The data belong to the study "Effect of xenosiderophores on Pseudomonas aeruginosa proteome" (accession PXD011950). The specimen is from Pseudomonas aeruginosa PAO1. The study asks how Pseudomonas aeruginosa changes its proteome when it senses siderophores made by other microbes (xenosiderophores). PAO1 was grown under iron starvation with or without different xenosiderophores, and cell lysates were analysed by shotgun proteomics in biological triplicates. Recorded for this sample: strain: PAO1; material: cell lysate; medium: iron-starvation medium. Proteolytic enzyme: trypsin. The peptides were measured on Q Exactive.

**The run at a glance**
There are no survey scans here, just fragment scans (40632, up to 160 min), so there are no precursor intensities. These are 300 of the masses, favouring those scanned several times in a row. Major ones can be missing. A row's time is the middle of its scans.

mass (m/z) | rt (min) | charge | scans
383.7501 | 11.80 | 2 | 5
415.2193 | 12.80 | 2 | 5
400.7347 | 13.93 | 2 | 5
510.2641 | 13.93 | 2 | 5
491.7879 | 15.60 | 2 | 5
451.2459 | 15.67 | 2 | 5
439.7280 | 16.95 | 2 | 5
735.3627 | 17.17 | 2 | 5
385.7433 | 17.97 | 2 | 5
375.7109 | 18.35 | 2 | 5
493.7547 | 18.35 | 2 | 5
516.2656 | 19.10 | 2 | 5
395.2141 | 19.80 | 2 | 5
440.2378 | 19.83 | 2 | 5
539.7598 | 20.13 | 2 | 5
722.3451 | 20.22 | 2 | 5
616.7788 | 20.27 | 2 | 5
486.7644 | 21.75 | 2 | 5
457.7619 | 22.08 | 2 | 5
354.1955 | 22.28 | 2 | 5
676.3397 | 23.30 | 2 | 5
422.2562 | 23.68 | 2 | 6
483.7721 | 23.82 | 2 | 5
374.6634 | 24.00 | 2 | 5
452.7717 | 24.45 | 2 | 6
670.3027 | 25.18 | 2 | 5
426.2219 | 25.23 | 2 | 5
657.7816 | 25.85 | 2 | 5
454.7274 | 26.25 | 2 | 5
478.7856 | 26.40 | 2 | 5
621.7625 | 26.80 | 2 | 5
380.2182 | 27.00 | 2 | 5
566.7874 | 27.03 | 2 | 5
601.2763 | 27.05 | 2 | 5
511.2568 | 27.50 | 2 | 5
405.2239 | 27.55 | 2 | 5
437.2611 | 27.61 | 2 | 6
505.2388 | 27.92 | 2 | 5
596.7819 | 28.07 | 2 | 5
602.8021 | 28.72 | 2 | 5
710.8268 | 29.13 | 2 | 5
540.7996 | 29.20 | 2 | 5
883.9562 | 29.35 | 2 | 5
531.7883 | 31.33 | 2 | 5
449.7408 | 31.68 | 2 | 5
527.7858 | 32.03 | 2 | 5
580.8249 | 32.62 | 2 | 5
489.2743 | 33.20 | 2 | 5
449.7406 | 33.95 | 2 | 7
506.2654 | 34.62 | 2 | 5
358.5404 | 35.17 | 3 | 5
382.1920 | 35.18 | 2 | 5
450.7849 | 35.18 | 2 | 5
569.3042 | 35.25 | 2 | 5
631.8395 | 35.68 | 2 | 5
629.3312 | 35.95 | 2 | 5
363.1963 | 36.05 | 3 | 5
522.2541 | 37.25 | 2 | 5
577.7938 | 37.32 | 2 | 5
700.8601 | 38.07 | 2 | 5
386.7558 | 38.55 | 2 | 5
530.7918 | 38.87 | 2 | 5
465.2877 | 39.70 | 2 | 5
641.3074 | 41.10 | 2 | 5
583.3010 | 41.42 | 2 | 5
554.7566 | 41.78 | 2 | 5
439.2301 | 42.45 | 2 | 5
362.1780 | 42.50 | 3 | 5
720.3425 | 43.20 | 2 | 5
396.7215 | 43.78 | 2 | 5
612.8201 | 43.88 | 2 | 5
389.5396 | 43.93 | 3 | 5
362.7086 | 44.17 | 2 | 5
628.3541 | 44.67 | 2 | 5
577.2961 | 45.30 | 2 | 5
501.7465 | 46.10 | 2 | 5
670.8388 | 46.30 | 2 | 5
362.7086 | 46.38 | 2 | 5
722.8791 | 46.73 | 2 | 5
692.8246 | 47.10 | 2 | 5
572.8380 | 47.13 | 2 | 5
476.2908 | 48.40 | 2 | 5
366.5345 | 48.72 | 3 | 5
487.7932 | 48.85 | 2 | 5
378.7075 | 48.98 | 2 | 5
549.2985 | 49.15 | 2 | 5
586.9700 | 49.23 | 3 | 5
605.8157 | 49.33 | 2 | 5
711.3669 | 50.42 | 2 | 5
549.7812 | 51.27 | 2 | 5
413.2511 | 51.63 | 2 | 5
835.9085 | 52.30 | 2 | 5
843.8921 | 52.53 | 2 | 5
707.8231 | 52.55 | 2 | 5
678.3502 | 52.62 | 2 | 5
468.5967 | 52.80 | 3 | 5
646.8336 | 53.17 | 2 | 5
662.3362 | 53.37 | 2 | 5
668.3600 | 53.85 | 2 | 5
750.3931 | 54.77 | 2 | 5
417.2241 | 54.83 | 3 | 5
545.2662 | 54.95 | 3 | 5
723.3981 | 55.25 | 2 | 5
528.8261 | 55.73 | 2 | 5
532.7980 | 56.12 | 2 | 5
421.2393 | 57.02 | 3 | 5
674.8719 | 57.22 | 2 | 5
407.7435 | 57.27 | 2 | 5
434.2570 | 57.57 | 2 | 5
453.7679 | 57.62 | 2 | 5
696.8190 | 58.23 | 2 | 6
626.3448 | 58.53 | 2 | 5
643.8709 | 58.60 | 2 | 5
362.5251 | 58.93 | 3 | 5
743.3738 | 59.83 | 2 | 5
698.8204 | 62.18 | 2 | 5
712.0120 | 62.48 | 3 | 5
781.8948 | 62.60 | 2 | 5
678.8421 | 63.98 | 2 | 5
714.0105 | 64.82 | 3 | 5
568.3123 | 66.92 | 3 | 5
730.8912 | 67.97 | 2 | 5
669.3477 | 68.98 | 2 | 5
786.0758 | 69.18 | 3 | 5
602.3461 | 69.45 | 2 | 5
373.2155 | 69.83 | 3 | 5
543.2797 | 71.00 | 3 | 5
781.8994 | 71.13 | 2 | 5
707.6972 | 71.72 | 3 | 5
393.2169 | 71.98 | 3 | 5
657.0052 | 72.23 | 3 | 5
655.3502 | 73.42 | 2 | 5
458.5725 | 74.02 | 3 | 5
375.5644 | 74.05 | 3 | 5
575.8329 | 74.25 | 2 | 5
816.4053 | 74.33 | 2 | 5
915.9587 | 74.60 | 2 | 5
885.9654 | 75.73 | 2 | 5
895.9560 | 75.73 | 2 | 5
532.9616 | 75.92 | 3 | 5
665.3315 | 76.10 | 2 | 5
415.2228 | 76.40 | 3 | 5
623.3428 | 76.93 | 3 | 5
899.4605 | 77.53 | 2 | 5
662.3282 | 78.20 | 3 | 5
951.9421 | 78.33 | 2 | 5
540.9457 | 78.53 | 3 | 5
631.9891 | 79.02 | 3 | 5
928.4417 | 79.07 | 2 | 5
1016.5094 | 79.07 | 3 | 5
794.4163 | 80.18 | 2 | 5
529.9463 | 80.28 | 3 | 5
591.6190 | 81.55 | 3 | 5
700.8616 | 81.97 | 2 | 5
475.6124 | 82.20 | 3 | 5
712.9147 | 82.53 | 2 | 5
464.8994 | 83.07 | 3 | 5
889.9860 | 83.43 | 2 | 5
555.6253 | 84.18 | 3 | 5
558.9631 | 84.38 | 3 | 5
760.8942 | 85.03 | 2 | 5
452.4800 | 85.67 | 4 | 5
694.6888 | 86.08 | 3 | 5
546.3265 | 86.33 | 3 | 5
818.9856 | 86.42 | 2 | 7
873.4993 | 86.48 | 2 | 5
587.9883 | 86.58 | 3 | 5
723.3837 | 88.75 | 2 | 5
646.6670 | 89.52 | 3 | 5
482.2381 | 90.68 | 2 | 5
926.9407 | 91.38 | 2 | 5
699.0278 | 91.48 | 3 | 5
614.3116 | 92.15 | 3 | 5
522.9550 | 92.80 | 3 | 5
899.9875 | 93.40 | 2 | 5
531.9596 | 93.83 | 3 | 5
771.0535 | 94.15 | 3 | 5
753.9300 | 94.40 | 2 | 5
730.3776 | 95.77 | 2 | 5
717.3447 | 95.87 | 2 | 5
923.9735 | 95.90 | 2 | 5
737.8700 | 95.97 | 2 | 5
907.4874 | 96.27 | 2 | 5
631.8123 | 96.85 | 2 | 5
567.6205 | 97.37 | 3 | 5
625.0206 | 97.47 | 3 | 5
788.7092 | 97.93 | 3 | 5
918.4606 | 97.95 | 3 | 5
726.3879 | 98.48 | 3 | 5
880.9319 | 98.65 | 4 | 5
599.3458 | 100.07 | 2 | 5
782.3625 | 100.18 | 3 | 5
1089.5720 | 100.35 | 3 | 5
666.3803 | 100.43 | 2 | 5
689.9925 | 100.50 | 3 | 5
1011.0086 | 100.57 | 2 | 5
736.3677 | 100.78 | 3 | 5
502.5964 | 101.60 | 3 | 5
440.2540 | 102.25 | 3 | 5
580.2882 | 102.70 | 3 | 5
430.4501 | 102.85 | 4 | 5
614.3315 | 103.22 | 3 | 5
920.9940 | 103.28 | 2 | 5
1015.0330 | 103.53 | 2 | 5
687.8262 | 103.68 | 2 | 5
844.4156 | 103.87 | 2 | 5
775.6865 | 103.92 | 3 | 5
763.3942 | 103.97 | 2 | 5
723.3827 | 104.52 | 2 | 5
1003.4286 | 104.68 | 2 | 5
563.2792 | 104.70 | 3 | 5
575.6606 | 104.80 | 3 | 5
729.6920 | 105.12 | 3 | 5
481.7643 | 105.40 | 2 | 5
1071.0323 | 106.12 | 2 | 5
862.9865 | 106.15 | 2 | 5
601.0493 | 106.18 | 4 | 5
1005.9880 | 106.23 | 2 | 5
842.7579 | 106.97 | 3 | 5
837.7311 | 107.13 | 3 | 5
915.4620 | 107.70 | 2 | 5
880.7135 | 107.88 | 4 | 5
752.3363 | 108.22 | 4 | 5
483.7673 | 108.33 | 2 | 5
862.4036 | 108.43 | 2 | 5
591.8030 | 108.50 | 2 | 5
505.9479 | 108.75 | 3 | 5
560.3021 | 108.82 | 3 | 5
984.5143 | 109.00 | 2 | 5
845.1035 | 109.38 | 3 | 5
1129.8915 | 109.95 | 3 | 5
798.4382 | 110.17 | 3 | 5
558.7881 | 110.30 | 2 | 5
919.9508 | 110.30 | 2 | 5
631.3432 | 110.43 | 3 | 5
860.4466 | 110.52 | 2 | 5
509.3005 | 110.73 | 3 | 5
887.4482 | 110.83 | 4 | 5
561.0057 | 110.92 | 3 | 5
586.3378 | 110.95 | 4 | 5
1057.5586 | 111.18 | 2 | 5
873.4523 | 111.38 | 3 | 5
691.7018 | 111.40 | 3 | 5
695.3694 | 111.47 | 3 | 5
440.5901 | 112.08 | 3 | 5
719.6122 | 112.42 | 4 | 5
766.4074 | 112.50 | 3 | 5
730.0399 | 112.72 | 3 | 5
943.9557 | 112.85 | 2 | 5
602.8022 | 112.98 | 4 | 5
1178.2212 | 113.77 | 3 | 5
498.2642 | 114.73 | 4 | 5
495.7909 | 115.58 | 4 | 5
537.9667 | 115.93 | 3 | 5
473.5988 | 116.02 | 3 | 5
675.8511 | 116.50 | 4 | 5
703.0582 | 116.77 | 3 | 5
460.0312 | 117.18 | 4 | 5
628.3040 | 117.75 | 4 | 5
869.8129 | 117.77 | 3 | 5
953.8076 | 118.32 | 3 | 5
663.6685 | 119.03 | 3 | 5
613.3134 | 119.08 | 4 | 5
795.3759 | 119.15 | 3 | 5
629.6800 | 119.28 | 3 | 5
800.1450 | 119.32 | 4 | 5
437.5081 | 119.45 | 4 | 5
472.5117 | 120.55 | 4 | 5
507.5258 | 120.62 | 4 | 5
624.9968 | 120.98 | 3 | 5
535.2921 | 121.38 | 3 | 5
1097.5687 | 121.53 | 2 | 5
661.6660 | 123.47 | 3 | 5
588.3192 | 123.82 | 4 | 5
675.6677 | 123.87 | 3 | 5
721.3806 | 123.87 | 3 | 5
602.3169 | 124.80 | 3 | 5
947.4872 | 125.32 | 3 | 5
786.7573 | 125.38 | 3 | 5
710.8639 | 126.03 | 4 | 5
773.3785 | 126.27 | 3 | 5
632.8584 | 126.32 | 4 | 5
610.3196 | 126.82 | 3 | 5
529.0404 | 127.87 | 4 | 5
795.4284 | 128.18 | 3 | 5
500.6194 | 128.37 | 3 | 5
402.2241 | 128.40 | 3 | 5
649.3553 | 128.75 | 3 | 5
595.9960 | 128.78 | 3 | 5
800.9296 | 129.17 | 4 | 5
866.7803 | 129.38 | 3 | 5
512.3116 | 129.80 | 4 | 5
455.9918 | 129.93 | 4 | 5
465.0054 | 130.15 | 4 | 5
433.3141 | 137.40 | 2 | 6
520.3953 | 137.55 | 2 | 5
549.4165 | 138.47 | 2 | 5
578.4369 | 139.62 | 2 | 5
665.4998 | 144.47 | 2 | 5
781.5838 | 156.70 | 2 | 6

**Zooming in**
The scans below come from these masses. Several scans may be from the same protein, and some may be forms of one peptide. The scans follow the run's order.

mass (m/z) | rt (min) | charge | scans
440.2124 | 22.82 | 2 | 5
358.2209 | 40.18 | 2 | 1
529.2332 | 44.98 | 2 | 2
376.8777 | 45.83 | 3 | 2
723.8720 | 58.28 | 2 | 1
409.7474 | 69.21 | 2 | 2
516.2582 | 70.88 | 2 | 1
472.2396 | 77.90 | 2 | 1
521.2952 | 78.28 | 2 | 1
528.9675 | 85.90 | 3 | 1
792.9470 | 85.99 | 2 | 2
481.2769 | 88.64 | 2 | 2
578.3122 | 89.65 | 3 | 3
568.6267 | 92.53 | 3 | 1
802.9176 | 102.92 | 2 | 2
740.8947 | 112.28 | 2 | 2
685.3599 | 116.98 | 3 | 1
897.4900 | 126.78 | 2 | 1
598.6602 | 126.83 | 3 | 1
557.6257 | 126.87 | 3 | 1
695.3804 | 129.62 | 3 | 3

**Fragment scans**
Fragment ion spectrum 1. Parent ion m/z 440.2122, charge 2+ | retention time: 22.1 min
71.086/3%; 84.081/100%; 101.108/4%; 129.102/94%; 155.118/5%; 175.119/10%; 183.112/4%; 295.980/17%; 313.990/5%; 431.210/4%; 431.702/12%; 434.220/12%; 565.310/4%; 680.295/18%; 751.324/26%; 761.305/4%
Call: KAMDC[+57.0215]VR (confidence 0.99)
From: GP-PDE domain-containing protein (PA4792, Q9HV16)
Fragment matches: imm K-NH3 = 84.08; a1 = 101.11; y1 = 175.12; b2-NH3 = 183.11; p-H2O(2+) = 431.21; p-NH3(2+) = 431.70; y3 = 434.22; y5 = 680.30; y6 = 751.32

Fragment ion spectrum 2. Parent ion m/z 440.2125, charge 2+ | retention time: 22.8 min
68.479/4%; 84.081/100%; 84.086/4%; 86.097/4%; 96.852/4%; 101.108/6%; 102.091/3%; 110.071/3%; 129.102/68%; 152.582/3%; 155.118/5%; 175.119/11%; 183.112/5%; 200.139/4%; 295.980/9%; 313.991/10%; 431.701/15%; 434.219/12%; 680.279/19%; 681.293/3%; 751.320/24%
Same precursor as scan 1. Recurring here: scan 1's y1, y3, y5 and y6.
Call: KAMDC[+57.0215]VR (confidence 0.99)
From: GP-PDE domain-containing protein (PA4792, Q9HV16)
Fragment matches: imm K-NH3 = 84.08; a1 = 101.11; y1 = 175.12; b2-NH3 = 183.11; b2 = 200.14; p-NH3(2+) = 431.70; y3 = 434.22; y5 = 680.28; y6 = 751.32

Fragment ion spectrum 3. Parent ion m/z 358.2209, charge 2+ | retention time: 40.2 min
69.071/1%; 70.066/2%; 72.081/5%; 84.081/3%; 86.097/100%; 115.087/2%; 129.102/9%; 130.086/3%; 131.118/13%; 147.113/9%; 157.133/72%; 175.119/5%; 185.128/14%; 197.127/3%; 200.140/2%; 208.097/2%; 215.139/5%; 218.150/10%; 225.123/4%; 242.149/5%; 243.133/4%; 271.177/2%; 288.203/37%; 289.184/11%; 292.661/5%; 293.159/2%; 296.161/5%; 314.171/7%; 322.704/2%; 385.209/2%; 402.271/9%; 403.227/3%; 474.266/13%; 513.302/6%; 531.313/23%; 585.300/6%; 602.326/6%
Call: AIEIAAK (confidence 0.99)
From: Probable DNA binding protein (PA3940, Q9HX76)
Fragment matches: imm K-NH3 = 84.08; imm L/I = 86.10; y1-H2O = 129.10; y1-NH3 = 130.09; y1 = 147.11; a2 = 157.13; b2 = 185.13; y2-H2O = 200.14; int IE-CO = 215.14; y2 = 218.15; int IE-H2O = 225.12; int IE = 243.13; y3-H2O = 271.18; y3 = 289.18; b3-H2O = 296.16; b3 = 314.17; y6(2+) = 322.70; int EIAA = 385.21; y4 = 402.27; y5-H2O = 513.30; y5 = 531.31
Likely interfering peptide: LAGADIR [z=2] - y1 = 175.12; b3 = 242.15; y2 = 288.20; y3 = 403.23; y4 = 474.27; y6 = 602.33

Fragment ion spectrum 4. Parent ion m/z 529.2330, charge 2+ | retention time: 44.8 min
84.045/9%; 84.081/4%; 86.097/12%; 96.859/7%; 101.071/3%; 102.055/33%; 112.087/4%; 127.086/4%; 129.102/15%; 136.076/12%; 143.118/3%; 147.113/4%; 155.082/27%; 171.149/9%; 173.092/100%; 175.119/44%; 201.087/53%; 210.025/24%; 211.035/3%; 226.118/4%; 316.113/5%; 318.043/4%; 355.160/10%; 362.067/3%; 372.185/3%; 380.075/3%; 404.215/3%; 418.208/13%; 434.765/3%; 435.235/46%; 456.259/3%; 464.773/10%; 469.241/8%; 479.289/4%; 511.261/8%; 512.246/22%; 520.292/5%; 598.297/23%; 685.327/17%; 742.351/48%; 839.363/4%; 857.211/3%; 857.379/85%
Call: AEDGSYPYR (confidence 0.99)
From: GP-PDE domain-containing protein (PA4792, Q9HV16)
Fragment matches: imm E-H2O = 84.05; imm E = 102.06; imm R-NH3 = 112.09; imm Y = 136.08; a2 = 173.09; y1 = 175.12; b2 = 201.09; b3 = 316.11; y3-NH3 = 418.21; y3 = 435.24; y4 = 598.30; y5 = 685.33; y6 = 742.35; y7-H2O = 839.36; y7 = 857.38

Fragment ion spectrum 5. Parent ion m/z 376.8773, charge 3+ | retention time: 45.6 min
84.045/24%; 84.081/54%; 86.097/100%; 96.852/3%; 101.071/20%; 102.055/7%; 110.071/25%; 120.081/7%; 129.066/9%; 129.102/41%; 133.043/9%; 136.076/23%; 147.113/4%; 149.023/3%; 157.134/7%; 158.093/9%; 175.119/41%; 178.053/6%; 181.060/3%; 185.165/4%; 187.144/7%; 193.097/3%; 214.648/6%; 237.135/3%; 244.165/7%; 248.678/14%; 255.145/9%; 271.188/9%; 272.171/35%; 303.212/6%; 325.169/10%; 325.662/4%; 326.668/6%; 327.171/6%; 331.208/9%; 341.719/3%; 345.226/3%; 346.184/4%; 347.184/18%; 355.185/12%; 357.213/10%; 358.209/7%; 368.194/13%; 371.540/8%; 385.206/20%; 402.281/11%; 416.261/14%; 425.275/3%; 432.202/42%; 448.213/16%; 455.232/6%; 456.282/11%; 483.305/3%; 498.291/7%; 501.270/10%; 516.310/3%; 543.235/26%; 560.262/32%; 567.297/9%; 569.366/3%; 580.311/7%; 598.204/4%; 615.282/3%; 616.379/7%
Call: VKEVLQC[+57.0215]PR (confidence 0.98)
From: Probable chemotaxis protein (PA3349, Q9HYP7)
Fragment matches: imm E-H2O = 84.05; imm K-NH3 = 84.08; imm L/I = 86.10; imm Q = 101.07; imm E = 102.06; imm C(cam) = 133.04; y1-NH3 = 158.09; y1 = 175.12; y2-NH3 = 255.15; y2 = 272.17; b3 = 357.21; y3 = 432.20; b4 = 456.28; y4-NH3 = 543.24; y4 = 560.26; b5 = 569.37

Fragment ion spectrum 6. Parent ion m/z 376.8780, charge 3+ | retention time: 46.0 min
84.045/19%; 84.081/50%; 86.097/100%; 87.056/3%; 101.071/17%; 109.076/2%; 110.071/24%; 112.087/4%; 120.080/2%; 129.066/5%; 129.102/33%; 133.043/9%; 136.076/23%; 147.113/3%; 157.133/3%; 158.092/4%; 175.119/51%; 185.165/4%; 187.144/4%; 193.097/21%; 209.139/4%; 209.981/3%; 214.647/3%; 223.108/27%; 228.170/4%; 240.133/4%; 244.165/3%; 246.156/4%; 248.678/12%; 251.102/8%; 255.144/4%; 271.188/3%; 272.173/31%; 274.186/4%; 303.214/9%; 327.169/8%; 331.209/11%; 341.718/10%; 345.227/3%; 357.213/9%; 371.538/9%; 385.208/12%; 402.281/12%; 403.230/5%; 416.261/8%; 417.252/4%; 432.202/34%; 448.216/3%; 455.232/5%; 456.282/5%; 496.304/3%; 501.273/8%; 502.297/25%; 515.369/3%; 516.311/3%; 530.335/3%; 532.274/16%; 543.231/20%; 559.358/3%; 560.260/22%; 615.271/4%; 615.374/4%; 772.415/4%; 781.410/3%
The same precursor as scan 5 and at about the same time. Recurring here: that scan's b3, b4, y1, y2, y3 and y4.
Call: VKEVLQC[+57.0215]PR (confidence 0.99)
From: Probable chemotaxis protein (PA3349, Q9HYP7)
Fragment matches: imm E-H2O = 84.05; imm K-NH3 = 84.08; imm L/I = 86.10; imm Q = 101.07; imm R-NH3 = 112.09; imm C(cam) = 133.04; y1-NH3 = 158.09; y1 = 175.12; b2 = 228.17; y2-NH3 = 255.14; y2 = 272.17; b3 = 357.21; y3 = 432.20; b4 = 456.28; y4-NH3 = 543.23; y4 = 560.26; y6 = 772.42

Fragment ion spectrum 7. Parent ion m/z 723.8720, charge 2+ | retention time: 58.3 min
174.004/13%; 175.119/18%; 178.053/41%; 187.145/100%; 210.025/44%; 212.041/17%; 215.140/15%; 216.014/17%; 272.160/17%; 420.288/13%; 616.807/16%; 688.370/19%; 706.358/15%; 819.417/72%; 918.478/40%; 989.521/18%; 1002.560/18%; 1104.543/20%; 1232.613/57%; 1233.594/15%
Call: TLGADAVMSNSPRK (confidence 0.99)
From: GP-PDE domain-containing protein (PA4792, Q9HV16)
Fragment matches: a2 = 187.15; b2 = 215.14; b3 = 272.16; y12(2+) = 616.81; y6 = 688.37; y7 = 819.42; y8 = 918.48; y9 = 989.52; y10 = 1104.54; y12 = 1232.61

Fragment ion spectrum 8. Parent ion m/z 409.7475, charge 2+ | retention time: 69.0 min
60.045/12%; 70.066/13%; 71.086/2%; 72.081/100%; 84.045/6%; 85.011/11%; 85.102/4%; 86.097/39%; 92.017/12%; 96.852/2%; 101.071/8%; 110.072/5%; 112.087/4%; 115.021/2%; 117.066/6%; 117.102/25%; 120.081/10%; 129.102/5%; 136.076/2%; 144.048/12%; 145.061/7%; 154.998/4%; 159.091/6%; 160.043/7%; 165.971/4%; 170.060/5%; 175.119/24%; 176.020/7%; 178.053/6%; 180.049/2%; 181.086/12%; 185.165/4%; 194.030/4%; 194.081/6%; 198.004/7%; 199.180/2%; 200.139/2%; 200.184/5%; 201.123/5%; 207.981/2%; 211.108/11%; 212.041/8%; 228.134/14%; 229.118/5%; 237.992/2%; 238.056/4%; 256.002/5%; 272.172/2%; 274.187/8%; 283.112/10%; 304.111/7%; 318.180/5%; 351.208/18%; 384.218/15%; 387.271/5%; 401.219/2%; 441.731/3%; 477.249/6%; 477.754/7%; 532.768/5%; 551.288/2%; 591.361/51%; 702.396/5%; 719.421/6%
Call: VQGFLVR (confidence 0.99)
From: Probable chemotaxis protein (PA3349, Q9HYP7)
Fragment matches: imm V = 72.08; imm Q-NH3 = 84.05; imm L/I = 86.10; imm Q = 101.07; imm R-NH3 = 112.09; imm F = 120.08; y1 = 175.12; a2 = 200.14; b2-NH3 = 211.11; b2 = 228.13; y2 = 274.19; int GFL = 318.18; y3 = 387.27; y5 = 591.36; y6-NH3 = 702.40; y6 = 719.42

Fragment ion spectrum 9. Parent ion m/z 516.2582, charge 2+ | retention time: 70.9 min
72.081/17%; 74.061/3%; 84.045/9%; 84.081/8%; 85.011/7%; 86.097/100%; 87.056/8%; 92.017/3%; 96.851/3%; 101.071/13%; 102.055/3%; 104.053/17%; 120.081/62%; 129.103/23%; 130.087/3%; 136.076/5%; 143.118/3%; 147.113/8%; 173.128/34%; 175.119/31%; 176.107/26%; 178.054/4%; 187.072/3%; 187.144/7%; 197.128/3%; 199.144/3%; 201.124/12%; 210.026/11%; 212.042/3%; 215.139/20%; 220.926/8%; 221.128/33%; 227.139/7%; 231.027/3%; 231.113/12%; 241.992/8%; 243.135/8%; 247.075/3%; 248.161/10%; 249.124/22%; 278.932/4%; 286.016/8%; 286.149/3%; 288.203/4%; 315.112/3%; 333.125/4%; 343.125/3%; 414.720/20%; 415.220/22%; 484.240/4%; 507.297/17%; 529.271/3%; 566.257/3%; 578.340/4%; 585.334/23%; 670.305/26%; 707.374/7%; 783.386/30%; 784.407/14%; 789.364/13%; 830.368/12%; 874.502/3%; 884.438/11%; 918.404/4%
Call: FTLGESSYK (confidence 0.99)
From: GP-PDE domain-containing protein (PA4792, Q9HV16)
Fragment matches: imm T = 74.06; imm E-H2O = 84.05; imm K-NH3 = 84.08; imm L/I = 86.10; imm E = 102.06; imm F = 120.08; y1-H2O = 129.10; y1-NH3 = 130.09; imm Y = 136.08; y1 = 147.11; a2 = 221.13; b2-H2O = 231.11; b2 = 249.12; y4 = 484.24; y6 = 670.31; y7 = 783.39; y8 = 884.44

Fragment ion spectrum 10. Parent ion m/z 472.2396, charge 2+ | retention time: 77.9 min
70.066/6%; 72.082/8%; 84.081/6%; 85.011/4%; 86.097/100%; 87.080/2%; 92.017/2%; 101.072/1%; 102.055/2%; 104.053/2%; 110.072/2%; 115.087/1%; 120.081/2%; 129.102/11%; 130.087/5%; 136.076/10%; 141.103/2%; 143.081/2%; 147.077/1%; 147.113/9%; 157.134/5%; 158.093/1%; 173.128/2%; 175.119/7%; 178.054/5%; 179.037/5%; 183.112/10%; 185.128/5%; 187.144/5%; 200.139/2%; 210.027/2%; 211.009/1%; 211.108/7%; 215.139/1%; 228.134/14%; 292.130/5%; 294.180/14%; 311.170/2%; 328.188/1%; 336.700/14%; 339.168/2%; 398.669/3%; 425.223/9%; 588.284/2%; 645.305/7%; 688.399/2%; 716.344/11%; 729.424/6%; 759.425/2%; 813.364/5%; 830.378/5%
Call: LNAGYMFK (confidence 0.99)
From: GP-PDE domain-containing protein (PA4792, Q9HV16)
Fragment matches: imm K-NH3 = 84.08; imm L/I = 86.10; imm M = 104.05; imm F = 120.08; y1-H2O = 129.10; y1-NH3 = 130.09; imm Y = 136.08; y1 = 147.11; a2 = 200.14; b2-NH3 = 211.11; b2 = 228.13; int AGY = 292.13; y2 = 294.18; b4-NH3 = 339.17; y3 = 425.22; y4 = 588.28; y5 = 645.31; y6 = 716.34; y7-NH3 = 813.36; y7 = 830.38

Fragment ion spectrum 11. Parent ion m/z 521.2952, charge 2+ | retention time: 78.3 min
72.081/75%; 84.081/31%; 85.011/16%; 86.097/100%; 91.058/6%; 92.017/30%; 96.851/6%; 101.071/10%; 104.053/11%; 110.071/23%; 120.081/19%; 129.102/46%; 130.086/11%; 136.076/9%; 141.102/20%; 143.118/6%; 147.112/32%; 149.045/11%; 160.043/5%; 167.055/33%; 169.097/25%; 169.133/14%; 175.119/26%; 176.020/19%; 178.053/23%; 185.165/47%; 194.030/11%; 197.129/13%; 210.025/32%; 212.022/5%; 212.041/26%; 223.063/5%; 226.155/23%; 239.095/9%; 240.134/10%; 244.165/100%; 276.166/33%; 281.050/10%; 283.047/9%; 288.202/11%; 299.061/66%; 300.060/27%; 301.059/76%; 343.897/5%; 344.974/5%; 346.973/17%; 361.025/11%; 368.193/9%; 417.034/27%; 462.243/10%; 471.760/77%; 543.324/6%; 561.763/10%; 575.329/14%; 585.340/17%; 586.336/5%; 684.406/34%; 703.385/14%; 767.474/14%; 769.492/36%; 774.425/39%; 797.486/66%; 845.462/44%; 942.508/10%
Call: VPAAQLWTR (confidence 0.99)
From: GP-PDE domain-containing protein (PA4792, Q9HV16)
Fragment matches: imm V = 72.08; imm L/I = 86.10; imm Q = 101.07; a2 = 169.13; y1 = 175.12; b2 = 197.13; int PAA = 240.13; y2 = 276.17; int PAAQ = 368.19; y3 = 462.24; y8(2+) = 471.76; y4 = 575.33; y5 = 703.39; y6 = 774.43; y7 = 845.46; y8 = 942.51

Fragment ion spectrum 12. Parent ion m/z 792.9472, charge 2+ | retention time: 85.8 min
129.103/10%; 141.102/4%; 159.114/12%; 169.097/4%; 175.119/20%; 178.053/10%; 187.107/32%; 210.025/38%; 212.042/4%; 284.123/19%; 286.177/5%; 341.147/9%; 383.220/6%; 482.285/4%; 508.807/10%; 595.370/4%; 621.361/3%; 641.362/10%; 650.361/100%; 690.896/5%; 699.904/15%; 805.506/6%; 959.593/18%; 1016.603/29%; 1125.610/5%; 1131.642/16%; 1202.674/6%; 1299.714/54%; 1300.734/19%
Call: SVVPADGPGPLLVAHR (confidence 0.99)
From: GP-PDE domain-containing protein (PA4792, Q9HV16)
Fragment matches: a2 = 159.11; b2-H2O = 169.10; y1 = 175.12; b2 = 187.11; int PAD = 284.12; b3 = 286.18; int PADG = 341.15; y3 = 383.22; y4 = 482.29; y10(2+) = 508.81; y5 = 595.37; y13-H2O(2+) = 641.36; y13(2+) = 650.36; y14-H2O(2+) = 690.90; y14(2+) = 699.90; y7 = 805.51; y9 = 959.59; y10 = 1016.60; y11 = 1131.64; b13 = 1202.67; y13 = 1299.71

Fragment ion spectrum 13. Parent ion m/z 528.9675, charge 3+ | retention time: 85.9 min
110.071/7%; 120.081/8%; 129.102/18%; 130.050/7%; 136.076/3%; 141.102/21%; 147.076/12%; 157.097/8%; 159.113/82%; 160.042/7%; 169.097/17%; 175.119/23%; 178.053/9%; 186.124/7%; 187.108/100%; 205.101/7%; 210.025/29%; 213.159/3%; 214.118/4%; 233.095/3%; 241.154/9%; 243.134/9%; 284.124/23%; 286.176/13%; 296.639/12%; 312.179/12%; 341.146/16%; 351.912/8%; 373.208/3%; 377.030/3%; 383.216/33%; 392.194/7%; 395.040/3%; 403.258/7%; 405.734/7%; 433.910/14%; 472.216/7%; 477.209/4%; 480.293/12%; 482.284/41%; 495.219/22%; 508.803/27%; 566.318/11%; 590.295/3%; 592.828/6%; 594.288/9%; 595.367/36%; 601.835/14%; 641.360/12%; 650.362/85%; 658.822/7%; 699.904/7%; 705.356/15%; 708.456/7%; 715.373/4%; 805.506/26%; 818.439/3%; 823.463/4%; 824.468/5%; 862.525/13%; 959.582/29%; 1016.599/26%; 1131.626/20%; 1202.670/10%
The same neutral mass as scan 12, at another charge and at about the same time. The peaks in common include that scan's y5, y7, y9, y10, y10(2+), y11, y13(2+) and y14(2+).
Call: SVVPADGPGPLLVAHR (confidence 0.99)
From: GP-PDE domain-containing protein (PA4792, Q9HV16)
Fragment matches: imm H = 110.07; a2 = 159.11; b2-H2O = 169.10; y1 = 175.12; b2 = 187.11; int LV = 213.16; int PAD = 284.12; b3 = 286.18; y2 = 312.18; int PADG = 341.15; y3 = 383.22; y7(2+) = 403.26; y13(3+) = 433.91; y9(2+) = 480.29; y4 = 482.28; int PADGPG = 495.22; y10(2+) = 508.80; y11(2+) = 566.32; y12-H2O(2+) = 592.83; y5 = 595.37; y12(2+) = 601.84; y13-H2O(2+) = 641.36; y13(2+) = 650.36; y14(2+) = 699.90; b8-H2O = 705.36; y6 = 708.46; y7 = 805.51; y8 = 862.53; y9 = 959.58; y10 = 1016.60; y11 = 1131.63; b13 = 1202.67

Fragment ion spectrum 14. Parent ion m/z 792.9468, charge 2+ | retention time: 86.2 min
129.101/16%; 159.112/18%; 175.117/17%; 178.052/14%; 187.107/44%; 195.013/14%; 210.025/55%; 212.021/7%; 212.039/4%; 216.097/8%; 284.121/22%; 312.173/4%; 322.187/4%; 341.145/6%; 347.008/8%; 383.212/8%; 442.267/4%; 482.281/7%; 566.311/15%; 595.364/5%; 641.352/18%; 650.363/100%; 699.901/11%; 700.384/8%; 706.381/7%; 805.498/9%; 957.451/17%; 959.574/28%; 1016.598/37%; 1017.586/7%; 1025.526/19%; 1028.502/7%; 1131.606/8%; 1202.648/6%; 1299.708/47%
Same precursor as scan 12 and at about the same time. The peaks in common include scan 12's y4, y5, y7, y9, y10, y13, y13(2+) and y14(2+).
Call: SVVPADGPGPLLVAHR (confidence 0.99)
From: GP-PDE domain-containing protein (PA4792, Q9HV16)
Fragment matches: a2 = 159.11; y1 = 175.12; b2 = 187.11; int PAD = 284.12; y2 = 312.17; int PADG = 341.15; y3 = 383.21; y4 = 482.28; y11(2+) = 566.31; y5 = 595.36; y13-H2O(2+) = 641.35; y13(2+) = 650.36; y14(2+) = 699.90; y7 = 805.50; y9 = 959.57; y10 = 1016.60; y11 = 1131.61; y12 = 1202.65; y13 = 1299.71

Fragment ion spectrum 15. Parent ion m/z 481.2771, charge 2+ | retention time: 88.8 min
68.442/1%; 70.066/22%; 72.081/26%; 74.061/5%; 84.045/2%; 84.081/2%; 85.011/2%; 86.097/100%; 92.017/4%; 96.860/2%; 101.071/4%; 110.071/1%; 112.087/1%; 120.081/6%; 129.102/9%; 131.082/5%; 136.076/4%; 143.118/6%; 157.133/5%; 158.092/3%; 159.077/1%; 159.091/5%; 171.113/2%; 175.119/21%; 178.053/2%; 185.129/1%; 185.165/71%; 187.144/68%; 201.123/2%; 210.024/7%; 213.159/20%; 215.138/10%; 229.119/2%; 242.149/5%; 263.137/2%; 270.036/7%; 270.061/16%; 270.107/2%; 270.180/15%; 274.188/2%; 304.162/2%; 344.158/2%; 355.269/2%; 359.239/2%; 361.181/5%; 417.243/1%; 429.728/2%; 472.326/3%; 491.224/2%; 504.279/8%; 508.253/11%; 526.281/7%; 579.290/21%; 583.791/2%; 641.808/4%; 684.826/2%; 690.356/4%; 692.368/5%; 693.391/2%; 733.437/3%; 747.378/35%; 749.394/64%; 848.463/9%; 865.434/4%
Call: LVGLAFGER (confidence 0.99)
From: GP-PDE domain-containing protein (PA4792, Q9HV16)
Fragment matches: imm V = 72.08; imm E-H2O = 84.05; imm L/I = 86.10; imm R-NH3 = 112.09; imm F = 120.08; int GL-CO = 143.12; int LA-CO = 157.13; y1-NH3 = 158.09; int GL = 171.11; y1 = 175.12; int LA = 185.13; a2 = 185.17; b2 = 213.16; int GLA = 242.15; b3 = 270.18; y2 = 304.16; y3-NH3 = 344.16; y3 = 361.18; y4-NH3 = 491.22; y4 = 508.25; y5 = 579.29; y6 = 692.37; y7 = 749.39; y8 = 848.46

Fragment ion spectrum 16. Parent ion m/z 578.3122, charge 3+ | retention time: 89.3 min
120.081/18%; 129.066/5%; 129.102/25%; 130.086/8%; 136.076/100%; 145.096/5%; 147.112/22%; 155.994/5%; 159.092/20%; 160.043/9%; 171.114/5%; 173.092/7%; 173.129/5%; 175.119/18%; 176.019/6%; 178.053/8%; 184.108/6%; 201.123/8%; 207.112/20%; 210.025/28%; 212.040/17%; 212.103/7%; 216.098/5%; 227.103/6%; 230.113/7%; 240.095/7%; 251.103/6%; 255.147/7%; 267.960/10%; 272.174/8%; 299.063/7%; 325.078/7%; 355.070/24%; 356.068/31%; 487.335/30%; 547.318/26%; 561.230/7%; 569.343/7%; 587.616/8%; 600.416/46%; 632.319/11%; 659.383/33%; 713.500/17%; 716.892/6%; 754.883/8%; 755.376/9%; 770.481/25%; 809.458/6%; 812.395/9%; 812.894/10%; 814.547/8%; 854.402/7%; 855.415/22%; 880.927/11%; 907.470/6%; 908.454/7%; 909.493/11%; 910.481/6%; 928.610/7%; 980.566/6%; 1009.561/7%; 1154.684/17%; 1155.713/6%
Call: AGTADYPENTLLAIRK (confidence 0.99)
From: GP-PDE domain-containing protein (PA4792, Q9HV16)
Fragment matches: b2 = 129.07; y1-H2O = 129.10; y1-NH3 = 130.09; imm Y = 136.08; y1 = 147.11; b3-H2O = 212.10; b3 = 230.11; y4 = 487.34; b6-H2O = 561.23; y10-NH3(2+) = 569.34; y5 = 600.42; y11(2+) = 659.38; y6 = 713.50; y12(2+) = 716.89; y7 = 814.55; y10 = 1154.68

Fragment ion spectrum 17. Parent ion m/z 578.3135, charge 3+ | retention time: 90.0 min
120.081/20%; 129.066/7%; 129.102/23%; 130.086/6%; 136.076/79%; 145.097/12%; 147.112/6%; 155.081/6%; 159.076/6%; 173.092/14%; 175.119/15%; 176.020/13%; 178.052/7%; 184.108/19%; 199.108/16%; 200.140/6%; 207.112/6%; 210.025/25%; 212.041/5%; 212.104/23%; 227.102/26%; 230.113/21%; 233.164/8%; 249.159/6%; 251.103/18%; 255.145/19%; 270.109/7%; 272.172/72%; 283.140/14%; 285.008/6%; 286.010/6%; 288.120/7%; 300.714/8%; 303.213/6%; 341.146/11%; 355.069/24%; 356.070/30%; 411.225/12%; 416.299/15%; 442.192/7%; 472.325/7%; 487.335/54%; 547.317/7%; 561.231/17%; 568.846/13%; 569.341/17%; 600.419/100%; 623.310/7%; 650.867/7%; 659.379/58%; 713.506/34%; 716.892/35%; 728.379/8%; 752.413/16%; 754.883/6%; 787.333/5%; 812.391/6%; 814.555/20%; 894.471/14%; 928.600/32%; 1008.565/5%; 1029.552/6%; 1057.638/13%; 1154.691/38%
Same precursor as scan 16. Recurring here: that scan's y1, y4, y5, y6, y7, y10, y11(2+) and y12(2+).
Call: AGTADYPENTLLAIRK (confidence 0.99)
From: GP-PDE domain-containing protein (PA4792, Q9HV16)
Fragment matches: b2 = 129.07; y1-H2O = 129.10; y1-NH3 = 130.09; imm Y = 136.08; int TA-CO = 145.10; y1 = 147.11; int TA-H2O = 155.08; int GT = 159.08; int TA = 173.09; int PE-CO = 199.11; y3-NH3(2+) = 200.14; b3-H2O = 212.10; int PE = 227.10; b3 = 230.11; int TAD-H2O = 270.11; b4-H2O = 283.14; int TAD = 288.12; y5(2+) = 300.71; y2 = 303.21; int PEN = 341.15; y3 = 416.30; int PENT = 442.19; y4 = 487.34; b6-H2O = 561.23; y10-H2O(2+) = 568.85; y10-NH3(2+) = 569.34; y5 = 600.42; y11-NH3(2+) = 650.87; y11(2+) = 659.38; y6 = 713.51; y12(2+) = 716.89; y13(2+) = 752.41; b8-H2O = 787.33; y7 = 814.56; y8 = 928.60; y9 = 1057.64; y10 = 1154.69

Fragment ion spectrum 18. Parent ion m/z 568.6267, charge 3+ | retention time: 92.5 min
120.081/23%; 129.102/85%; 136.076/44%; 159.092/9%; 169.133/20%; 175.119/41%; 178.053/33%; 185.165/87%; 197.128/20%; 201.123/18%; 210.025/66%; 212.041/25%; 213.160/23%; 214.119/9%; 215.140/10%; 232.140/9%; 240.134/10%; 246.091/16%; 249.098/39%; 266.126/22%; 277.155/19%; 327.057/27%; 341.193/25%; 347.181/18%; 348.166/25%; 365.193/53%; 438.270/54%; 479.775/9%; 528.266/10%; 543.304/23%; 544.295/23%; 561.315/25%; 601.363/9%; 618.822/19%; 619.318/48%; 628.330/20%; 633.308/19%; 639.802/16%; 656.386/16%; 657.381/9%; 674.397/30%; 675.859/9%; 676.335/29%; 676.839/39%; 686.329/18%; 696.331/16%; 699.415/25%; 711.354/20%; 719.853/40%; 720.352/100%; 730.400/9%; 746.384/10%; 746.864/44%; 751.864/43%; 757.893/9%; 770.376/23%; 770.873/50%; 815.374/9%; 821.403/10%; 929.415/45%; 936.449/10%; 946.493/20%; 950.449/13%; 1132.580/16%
Call: IVNMNWEEIHPPPK (confidence 0.65)
From: Probable chemotaxis protein (PA3349, Q9HYP7), if the peptide is right
Fragment matches: y1-H2O = 129.10; imm W = 159.09; a2 = 185.17; b2 = 213.16; y4 = 438.27; b13-H2O(2+) = 770.38; b13-NH3(2+) = 770.87; y8 = 946.49; y9 = 1132.58

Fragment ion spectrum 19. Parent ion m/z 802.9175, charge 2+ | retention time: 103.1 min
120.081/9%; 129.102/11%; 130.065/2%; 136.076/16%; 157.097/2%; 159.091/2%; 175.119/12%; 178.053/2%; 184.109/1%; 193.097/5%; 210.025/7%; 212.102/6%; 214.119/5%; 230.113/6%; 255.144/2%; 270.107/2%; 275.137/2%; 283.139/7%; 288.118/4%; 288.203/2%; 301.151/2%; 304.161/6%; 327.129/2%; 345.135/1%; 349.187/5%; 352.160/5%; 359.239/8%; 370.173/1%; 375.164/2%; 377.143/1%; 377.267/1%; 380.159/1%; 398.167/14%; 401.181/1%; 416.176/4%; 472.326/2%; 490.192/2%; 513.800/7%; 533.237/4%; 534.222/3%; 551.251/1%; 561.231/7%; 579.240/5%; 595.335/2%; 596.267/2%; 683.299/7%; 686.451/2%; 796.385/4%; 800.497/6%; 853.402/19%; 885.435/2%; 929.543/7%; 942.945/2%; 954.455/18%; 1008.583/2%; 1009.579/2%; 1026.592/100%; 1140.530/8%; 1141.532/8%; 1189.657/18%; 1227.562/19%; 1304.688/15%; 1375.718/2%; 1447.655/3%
Compared with scan 16, this peptide measures about 128.09 Da lighter. The peaks in common include scan 16's b3. Moved by the same mass, divided by the ion's charge: that scan's y4 to 359.24 (y3 here), y5 to 472.33 (y4 here), y7 to 686.45 (y6 here), y10 to 1026.59 (y9 here), y11(2+) to 595.34 (y10(2+) here).
Call: AGTADYPENTLLAIR (confidence 0.99)
From: GP-PDE domain-containing protein (PA4792, Q9HV16)
Fragment matches: imm Y = 136.08; y1 = 175.12; b3-H2O = 212.10; b3 = 230.11; int TAD-H2O = 270.11; b4-H2O = 283.14; int TAD = 288.12; y2 = 288.20; b4 = 301.15; y3 = 359.24; b5-H2O = 398.17; b5 = 416.18; y4 = 472.33; y9(2+) = 513.80; b6-H2O = 561.23; b6 = 579.24; y10(2+) = 595.34; y6 = 686.45; y7 = 800.50; y8 = 929.54; y9-H2O = 1008.58; y9-H2O isotope = 1009.58; y9 = 1026.59; y10 = 1189.66; y11 = 1304.69; y12 = 1375.72
Likely interfering peptide: GVGYSWTGLSYEER [z=2] - b2 = 157.10; b3 = 214.12; y2 = 304.16; y4 = 596.27; y5 = 683.30; y6 = 796.39; y7 = 853.40; y8 = 954.46; y9 = 1140.53; y10 = 1227.56; y12 = 1447.66

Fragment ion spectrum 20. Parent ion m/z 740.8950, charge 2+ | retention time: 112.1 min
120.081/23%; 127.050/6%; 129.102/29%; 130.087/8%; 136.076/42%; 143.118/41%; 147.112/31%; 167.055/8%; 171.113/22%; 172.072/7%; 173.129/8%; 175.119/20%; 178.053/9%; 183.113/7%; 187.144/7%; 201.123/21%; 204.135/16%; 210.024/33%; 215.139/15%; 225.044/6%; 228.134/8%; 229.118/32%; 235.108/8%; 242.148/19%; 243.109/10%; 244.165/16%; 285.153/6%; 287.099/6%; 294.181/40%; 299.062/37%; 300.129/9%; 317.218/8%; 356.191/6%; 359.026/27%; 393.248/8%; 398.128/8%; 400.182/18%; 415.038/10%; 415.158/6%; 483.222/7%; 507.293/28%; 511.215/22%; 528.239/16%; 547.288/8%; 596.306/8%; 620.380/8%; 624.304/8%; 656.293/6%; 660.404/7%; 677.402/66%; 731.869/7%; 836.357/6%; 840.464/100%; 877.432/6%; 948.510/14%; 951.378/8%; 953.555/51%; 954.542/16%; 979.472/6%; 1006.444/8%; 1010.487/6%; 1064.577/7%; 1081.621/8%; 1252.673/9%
Call: LDGNQLYGINVFK (confidence 0.99)
From: Probable chemotaxis protein (PA3349, Q9HYP7)
Fragment matches: imm F = 120.08; y1-H2O = 129.10; y1-NH3 = 130.09; imm Y = 136.08; int GI-CO = 143.12; y1 = 147.11; int GI = 171.11; int GN = 172.07; a2 = 201.12; int IN = 228.13; b2 = 229.12; int QL = 242.15; int NQ = 243.11; int GIN = 285.15; int DGN = 287.10; y2 = 294.18; int GNQ = 300.13; int NQL = 356.19; y3 = 393.25; b4 = 400.18; int DGNQ = 415.16; y4 = 507.29; b5-NH3 = 511.22; b5 = 528.24; y5 = 620.38; b6-NH3 = 624.30; y6 = 677.40; y7 = 840.46; y8 = 953.56; y9-NH3 = 1064.58; y9 = 1081.62; y11 = 1252.67

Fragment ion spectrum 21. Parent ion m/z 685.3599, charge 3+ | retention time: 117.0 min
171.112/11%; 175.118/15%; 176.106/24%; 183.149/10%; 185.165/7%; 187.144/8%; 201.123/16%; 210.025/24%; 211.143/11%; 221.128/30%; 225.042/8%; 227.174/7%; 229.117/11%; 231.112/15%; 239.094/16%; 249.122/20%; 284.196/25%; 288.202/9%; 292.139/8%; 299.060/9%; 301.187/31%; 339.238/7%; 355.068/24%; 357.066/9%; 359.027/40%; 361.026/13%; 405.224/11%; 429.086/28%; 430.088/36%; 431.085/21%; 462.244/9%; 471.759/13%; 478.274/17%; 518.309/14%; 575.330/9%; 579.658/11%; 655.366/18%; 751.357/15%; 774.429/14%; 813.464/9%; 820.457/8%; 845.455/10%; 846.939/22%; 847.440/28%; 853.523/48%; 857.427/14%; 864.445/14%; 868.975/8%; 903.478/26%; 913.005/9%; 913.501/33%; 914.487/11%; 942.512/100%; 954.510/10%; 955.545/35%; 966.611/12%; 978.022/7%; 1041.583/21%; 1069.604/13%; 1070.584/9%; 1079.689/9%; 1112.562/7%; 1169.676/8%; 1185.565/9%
Relative to scan 11, this peptide measures about 1012.48 Da heavier. The peaks in common include that scan's y1, y3, y4, y6, y7, y8 and y8(2+).
Call: FTLGESSYKVPAAQLWTR (confidence 0.99)
From: GP-PDE domain-containing protein (PA4792, Q9HV16)
Fragment matches: y1 = 175.12; a2 = 221.13; b2-H2O = 231.11; b2 = 249.12; y3 = 462.24; y8(2+) = 471.76; y4 = 575.33; y6 = 774.43; y7 = 845.46; y15(2+) = 846.94; y15(2+) isotope = 847.44; y16(2+) = 903.48; y8 = 942.51; y9 = 1041.58; b10 = 1112.56; y10 = 1169.68

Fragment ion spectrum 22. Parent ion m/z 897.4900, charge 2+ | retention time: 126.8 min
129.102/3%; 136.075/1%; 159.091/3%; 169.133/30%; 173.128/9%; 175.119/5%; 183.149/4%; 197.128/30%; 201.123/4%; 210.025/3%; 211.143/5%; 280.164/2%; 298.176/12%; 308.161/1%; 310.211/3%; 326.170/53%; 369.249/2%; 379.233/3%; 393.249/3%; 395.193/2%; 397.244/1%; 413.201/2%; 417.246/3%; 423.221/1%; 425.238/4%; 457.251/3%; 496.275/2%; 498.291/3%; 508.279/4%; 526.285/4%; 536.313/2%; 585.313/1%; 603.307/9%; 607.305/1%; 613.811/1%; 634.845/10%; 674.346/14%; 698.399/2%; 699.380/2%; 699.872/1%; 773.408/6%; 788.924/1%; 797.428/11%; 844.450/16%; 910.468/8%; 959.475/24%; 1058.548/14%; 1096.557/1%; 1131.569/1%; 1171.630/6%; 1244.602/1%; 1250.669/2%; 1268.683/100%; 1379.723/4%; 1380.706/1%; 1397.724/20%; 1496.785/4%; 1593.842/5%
Call: SLPVEPLVDAVAGELER (confidence 0.99)
From: GP-PDE domain-containing protein (PA4792, Q9HV16)
Fragment matches: int PV-CO = 169.13; a2 = 173.13; y1 = 175.12; int LP-CO = 183.15; int PV = 197.13; b2 = 201.12; int LP = 211.14; b3-H2O = 280.16; b3 = 298.18; int PVE-H2O = 308.16; int LPV = 310.21; int PVE = 326.17; a4 = 369.25; b4-H2O = 379.23; b4 = 397.24; y3 = 417.25; int PVEP = 423.22; int PLVD = 425.24; int PLVDA = 496.28; a5 = 498.29; b5-H2O = 508.28; b5 = 526.29; y5 = 603.31; y12(2+) = 634.85; y6 = 674.35; y7 = 773.41; y15(2+) = 797.43; y8 = 844.45; y9 = 959.48; y10 = 1058.55; y11 = 1171.63; y12-H2O = 1250.67; y12 = 1268.68; y13-H2O = 1379.72; y13-NH3 = 1380.71; y13 = 1397.72; y14 = 1496.79; y15 = 1593.84

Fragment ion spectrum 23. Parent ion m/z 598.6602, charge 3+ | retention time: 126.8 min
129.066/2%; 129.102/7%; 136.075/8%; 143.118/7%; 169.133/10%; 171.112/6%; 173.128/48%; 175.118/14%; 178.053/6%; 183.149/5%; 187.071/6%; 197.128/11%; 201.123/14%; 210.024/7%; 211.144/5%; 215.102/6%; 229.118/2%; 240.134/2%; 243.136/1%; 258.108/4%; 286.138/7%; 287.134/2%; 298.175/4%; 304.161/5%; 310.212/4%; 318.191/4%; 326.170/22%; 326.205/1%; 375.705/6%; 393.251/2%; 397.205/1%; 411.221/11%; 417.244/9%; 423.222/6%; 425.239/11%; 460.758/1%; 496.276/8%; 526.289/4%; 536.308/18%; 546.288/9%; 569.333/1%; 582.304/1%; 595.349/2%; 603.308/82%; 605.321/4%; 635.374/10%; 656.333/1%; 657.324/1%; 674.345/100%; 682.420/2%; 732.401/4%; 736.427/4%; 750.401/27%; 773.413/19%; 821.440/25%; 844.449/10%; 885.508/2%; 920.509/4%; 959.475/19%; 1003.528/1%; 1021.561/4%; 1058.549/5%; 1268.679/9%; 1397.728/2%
The same neutral mass as scan 22, at another charge and at about the same time. Recurring here: scan 22's y5, y6, y7, y8, y9, y10, y12 and y13.
Call: SLPVEPLVDAVAGELER (confidence 0.99)
From: GP-PDE domain-containing protein (PA4792, Q9HV16)
Fragment matches: int AG = 129.07; int AV-CO = 143.12; int PV-CO = 169.13; int AV = 171.11; a2 = 173.13; y1 = 175.12; int LP-CO = 183.15; int DA = 187.07; int PV = 197.13; b2 = 201.12; int LP = 211.14; int VD = 215.10; int VE = 229.12; int EL = 243.14; int AGE = 258.11; int VDA = 286.14; y2-NH3 = 287.13; b3 = 298.18; y2 = 304.16; int LPV = 310.21; int PVE = 326.17; y3 = 417.24; int PVEP = 423.22; int PLVD = 425.24; int PLVDA = 496.28; b5 = 526.29; int PVEPL = 536.31; y4 = 546.29; y5 = 603.31; b6-H2O = 605.32; int PVEPLV = 635.37; y6-H2O = 656.33; y6-NH3 = 657.32; y6 = 674.35; b7 = 736.43; y7 = 773.41; y8 = 844.45; y9 = 959.48; b10 = 1021.56; y10 = 1058.55; y12 = 1268.68; y13 = 1397.73

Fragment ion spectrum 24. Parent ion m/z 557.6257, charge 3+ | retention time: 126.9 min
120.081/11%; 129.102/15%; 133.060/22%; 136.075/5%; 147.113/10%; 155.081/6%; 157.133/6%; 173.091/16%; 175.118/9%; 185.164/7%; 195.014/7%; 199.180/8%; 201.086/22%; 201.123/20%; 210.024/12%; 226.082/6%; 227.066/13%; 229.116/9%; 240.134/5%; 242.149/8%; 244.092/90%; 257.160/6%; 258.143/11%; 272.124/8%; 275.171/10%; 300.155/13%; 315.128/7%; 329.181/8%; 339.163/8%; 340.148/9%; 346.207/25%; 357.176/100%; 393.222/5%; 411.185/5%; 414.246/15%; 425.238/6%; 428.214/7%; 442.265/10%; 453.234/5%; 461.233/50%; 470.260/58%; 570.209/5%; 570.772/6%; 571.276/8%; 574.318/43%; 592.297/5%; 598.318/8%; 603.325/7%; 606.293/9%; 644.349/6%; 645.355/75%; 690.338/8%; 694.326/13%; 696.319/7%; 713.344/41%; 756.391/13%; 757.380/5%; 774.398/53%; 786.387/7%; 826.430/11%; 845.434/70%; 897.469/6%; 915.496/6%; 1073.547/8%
Call: DQLIQDIAEAIDAQK (confidence 0.99)
From: Probable DNA binding protein (PA3940, Q9HX76)
Fragment matches: y1-H2O = 129.10; y1 = 147.11; int AE-CO = 173.09; int AE = 201.09; int DI-CO = 201.12; b2-H2O = 226.08; b2-NH3 = 227.07; int DI = 229.12; int QL = 242.15; b2 = 244.09; y2-H2O = 257.16; y2-NH3 = 258.14; int AEA = 272.12; y2 = 275.17; int DIA = 300.16; int DAQ = 315.13; a3 = 329.18; b3-H2O = 339.16; b3-NH3 = 340.15; y3 = 346.21; b3 = 357.18; int QDIA = 428.21; a4 = 442.27; b4-NH3 = 453.23; y4 = 461.23; b4 = 470.26; y5 = 574.32; y11-H2O(2+) = 592.30; b5 = 598.32; y6 = 645.36; b6-NH3 = 696.32; b6 = 713.34; y7-H2O = 756.39; y7 = 774.40; b7 = 826.43; y8 = 845.43; b8 = 897.47; y10 = 1073.55

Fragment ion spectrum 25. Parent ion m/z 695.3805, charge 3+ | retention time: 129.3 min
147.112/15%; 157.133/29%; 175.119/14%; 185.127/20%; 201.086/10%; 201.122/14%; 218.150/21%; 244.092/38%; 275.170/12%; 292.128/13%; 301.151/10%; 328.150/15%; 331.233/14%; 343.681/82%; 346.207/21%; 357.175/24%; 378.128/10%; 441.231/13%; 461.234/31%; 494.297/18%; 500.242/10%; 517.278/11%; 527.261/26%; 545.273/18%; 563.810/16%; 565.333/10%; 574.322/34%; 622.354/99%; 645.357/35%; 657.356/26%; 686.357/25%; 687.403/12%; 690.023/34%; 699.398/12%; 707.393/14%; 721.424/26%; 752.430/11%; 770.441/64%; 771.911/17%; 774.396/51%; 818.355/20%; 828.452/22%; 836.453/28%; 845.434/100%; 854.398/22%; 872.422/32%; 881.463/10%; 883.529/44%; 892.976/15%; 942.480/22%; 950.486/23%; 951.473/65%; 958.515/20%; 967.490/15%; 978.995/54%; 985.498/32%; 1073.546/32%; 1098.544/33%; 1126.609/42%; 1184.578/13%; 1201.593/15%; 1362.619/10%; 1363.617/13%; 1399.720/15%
Compared with scan 24, this peptide measures about 413.26 Da heavier. Shared peaks include scan 24's y2, y3, y4, y5, y6, y7, y8 and y10. Moved by the same mass: scan 24's b2 to 657.36 (b6 here), b3 to 770.44 (b7 here), b4 to 883.53 (b8 here), b6 to 1126.61 (b10 here).
Call: ALTKDQLIQDIAEAIDAQK (confidence 0.99)
From: Probable DNA binding protein (PA3940, Q9HX76)
Fragment matches: y1 = 147.11; a2 = 157.13; b2 = 185.13; y2 = 275.17; y3 = 346.21; int DQL = 357.18; y4 = 461.23; b10(2+) = 563.81; y5 = 574.32; y6 = 645.36; b6 = 657.36; b7-H2O = 752.43; b7 = 770.44; y7 = 774.40; y8 = 845.43; b8 = 883.53; y9 = 958.52; y10 = 1073.55; b10 = 1126.61; y11-NH3 = 1184.58; y11 = 1201.59

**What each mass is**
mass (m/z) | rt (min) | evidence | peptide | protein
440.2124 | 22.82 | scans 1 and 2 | KAMDC[+57.0215]VR | GP-PDE domain-containing protein (Q9HV16)
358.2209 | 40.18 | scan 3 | AIEIAAK | Probable DNA binding protein (Q9HX76)
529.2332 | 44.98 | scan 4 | AEDGSYPYR | GP-PDE domain-containing protein (Q9HV16)
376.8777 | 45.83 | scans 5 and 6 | VKEVLQC[+57.0215]PR | Probable chemotaxis protein (Q9HYP7)
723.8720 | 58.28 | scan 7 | TLGADAVMSNSPRK | GP-PDE domain-containing protein (Q9HV16)
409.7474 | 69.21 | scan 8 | VQGFLVR | Probable chemotaxis protein (Q9HYP7)
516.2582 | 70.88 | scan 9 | FTLGESSYK | GP-PDE domain-containing protein (Q9HV16)
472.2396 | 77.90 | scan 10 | LNAGYMFK | GP-PDE domain-containing protein (Q9HV16)
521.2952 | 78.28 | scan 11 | VPAAQLWTR | GP-PDE domain-containing protein (Q9HV16)
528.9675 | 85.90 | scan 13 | SVVPADGPGPLLVAHR | GP-PDE domain-containing protein (Q9HV16)
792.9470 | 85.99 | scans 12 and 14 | SVVPADGPGPLLVAHR | GP-PDE domain-containing protein (Q9HV16)
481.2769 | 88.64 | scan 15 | LVGLAFGER | GP-PDE domain-containing protein (Q9HV16)
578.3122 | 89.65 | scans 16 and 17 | AGTADYPENTLLAIRK | GP-PDE domain-containing protein (Q9HV16)
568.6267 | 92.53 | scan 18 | IVNMNWEEIHPPPK (uncertain) | Probable chemotaxis protein (Q9HYP7), if the peptide is right
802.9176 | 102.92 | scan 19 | AGTADYPENTLLAIR | GP-PDE domain-containing protein (Q9HV16)
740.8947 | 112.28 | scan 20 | LDGNQLYGINVFK | Probable chemotaxis protein (Q9HYP7)
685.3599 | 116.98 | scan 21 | FTLGESSYKVPAAQLWTR | GP-PDE domain-containing protein (Q9HV16)
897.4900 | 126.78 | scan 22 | SLPVEPLVDAVAGELER | GP-PDE domain-containing protein (Q9HV16)
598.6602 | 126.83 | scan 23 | SLPVEPLVDAVAGELER | GP-PDE domain-containing protein (Q9HV16)
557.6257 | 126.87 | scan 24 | DQLIQDIAEAIDAQK | Probable DNA binding protein (Q9HX76)
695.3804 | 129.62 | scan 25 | ALTKDQLIQDIAEAIDAQK | Probable DNA binding protein (Q9HX76)

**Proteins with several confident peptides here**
- Scans 1, 2, 4, 7, 9, 10, 11, 12, 13, 14, 15, 16, 17, 19, 21, 22 and 23: 12 peptides of GP-PDE domain-containing protein (PA4792, Q9HV16). These scans cover residues 22-53, 103-119, 147-163, 204-212, 237-261 and 283-296 of its 311 residues.
- Scans 3, 24 and 25: 3 peptides of Probable DNA binding protein (PA3940, Q9HX76). These scans cover residues 2-20 and 70-76 of its 93 residues.
- Scans 5, 6, 8 and 20: 3 peptides of Probable chemotaxis protein (PA3349, Q9HYP7). These scans cover residues 27-48 and 101-107 of its 310 residues. Scan 18 may belong here too.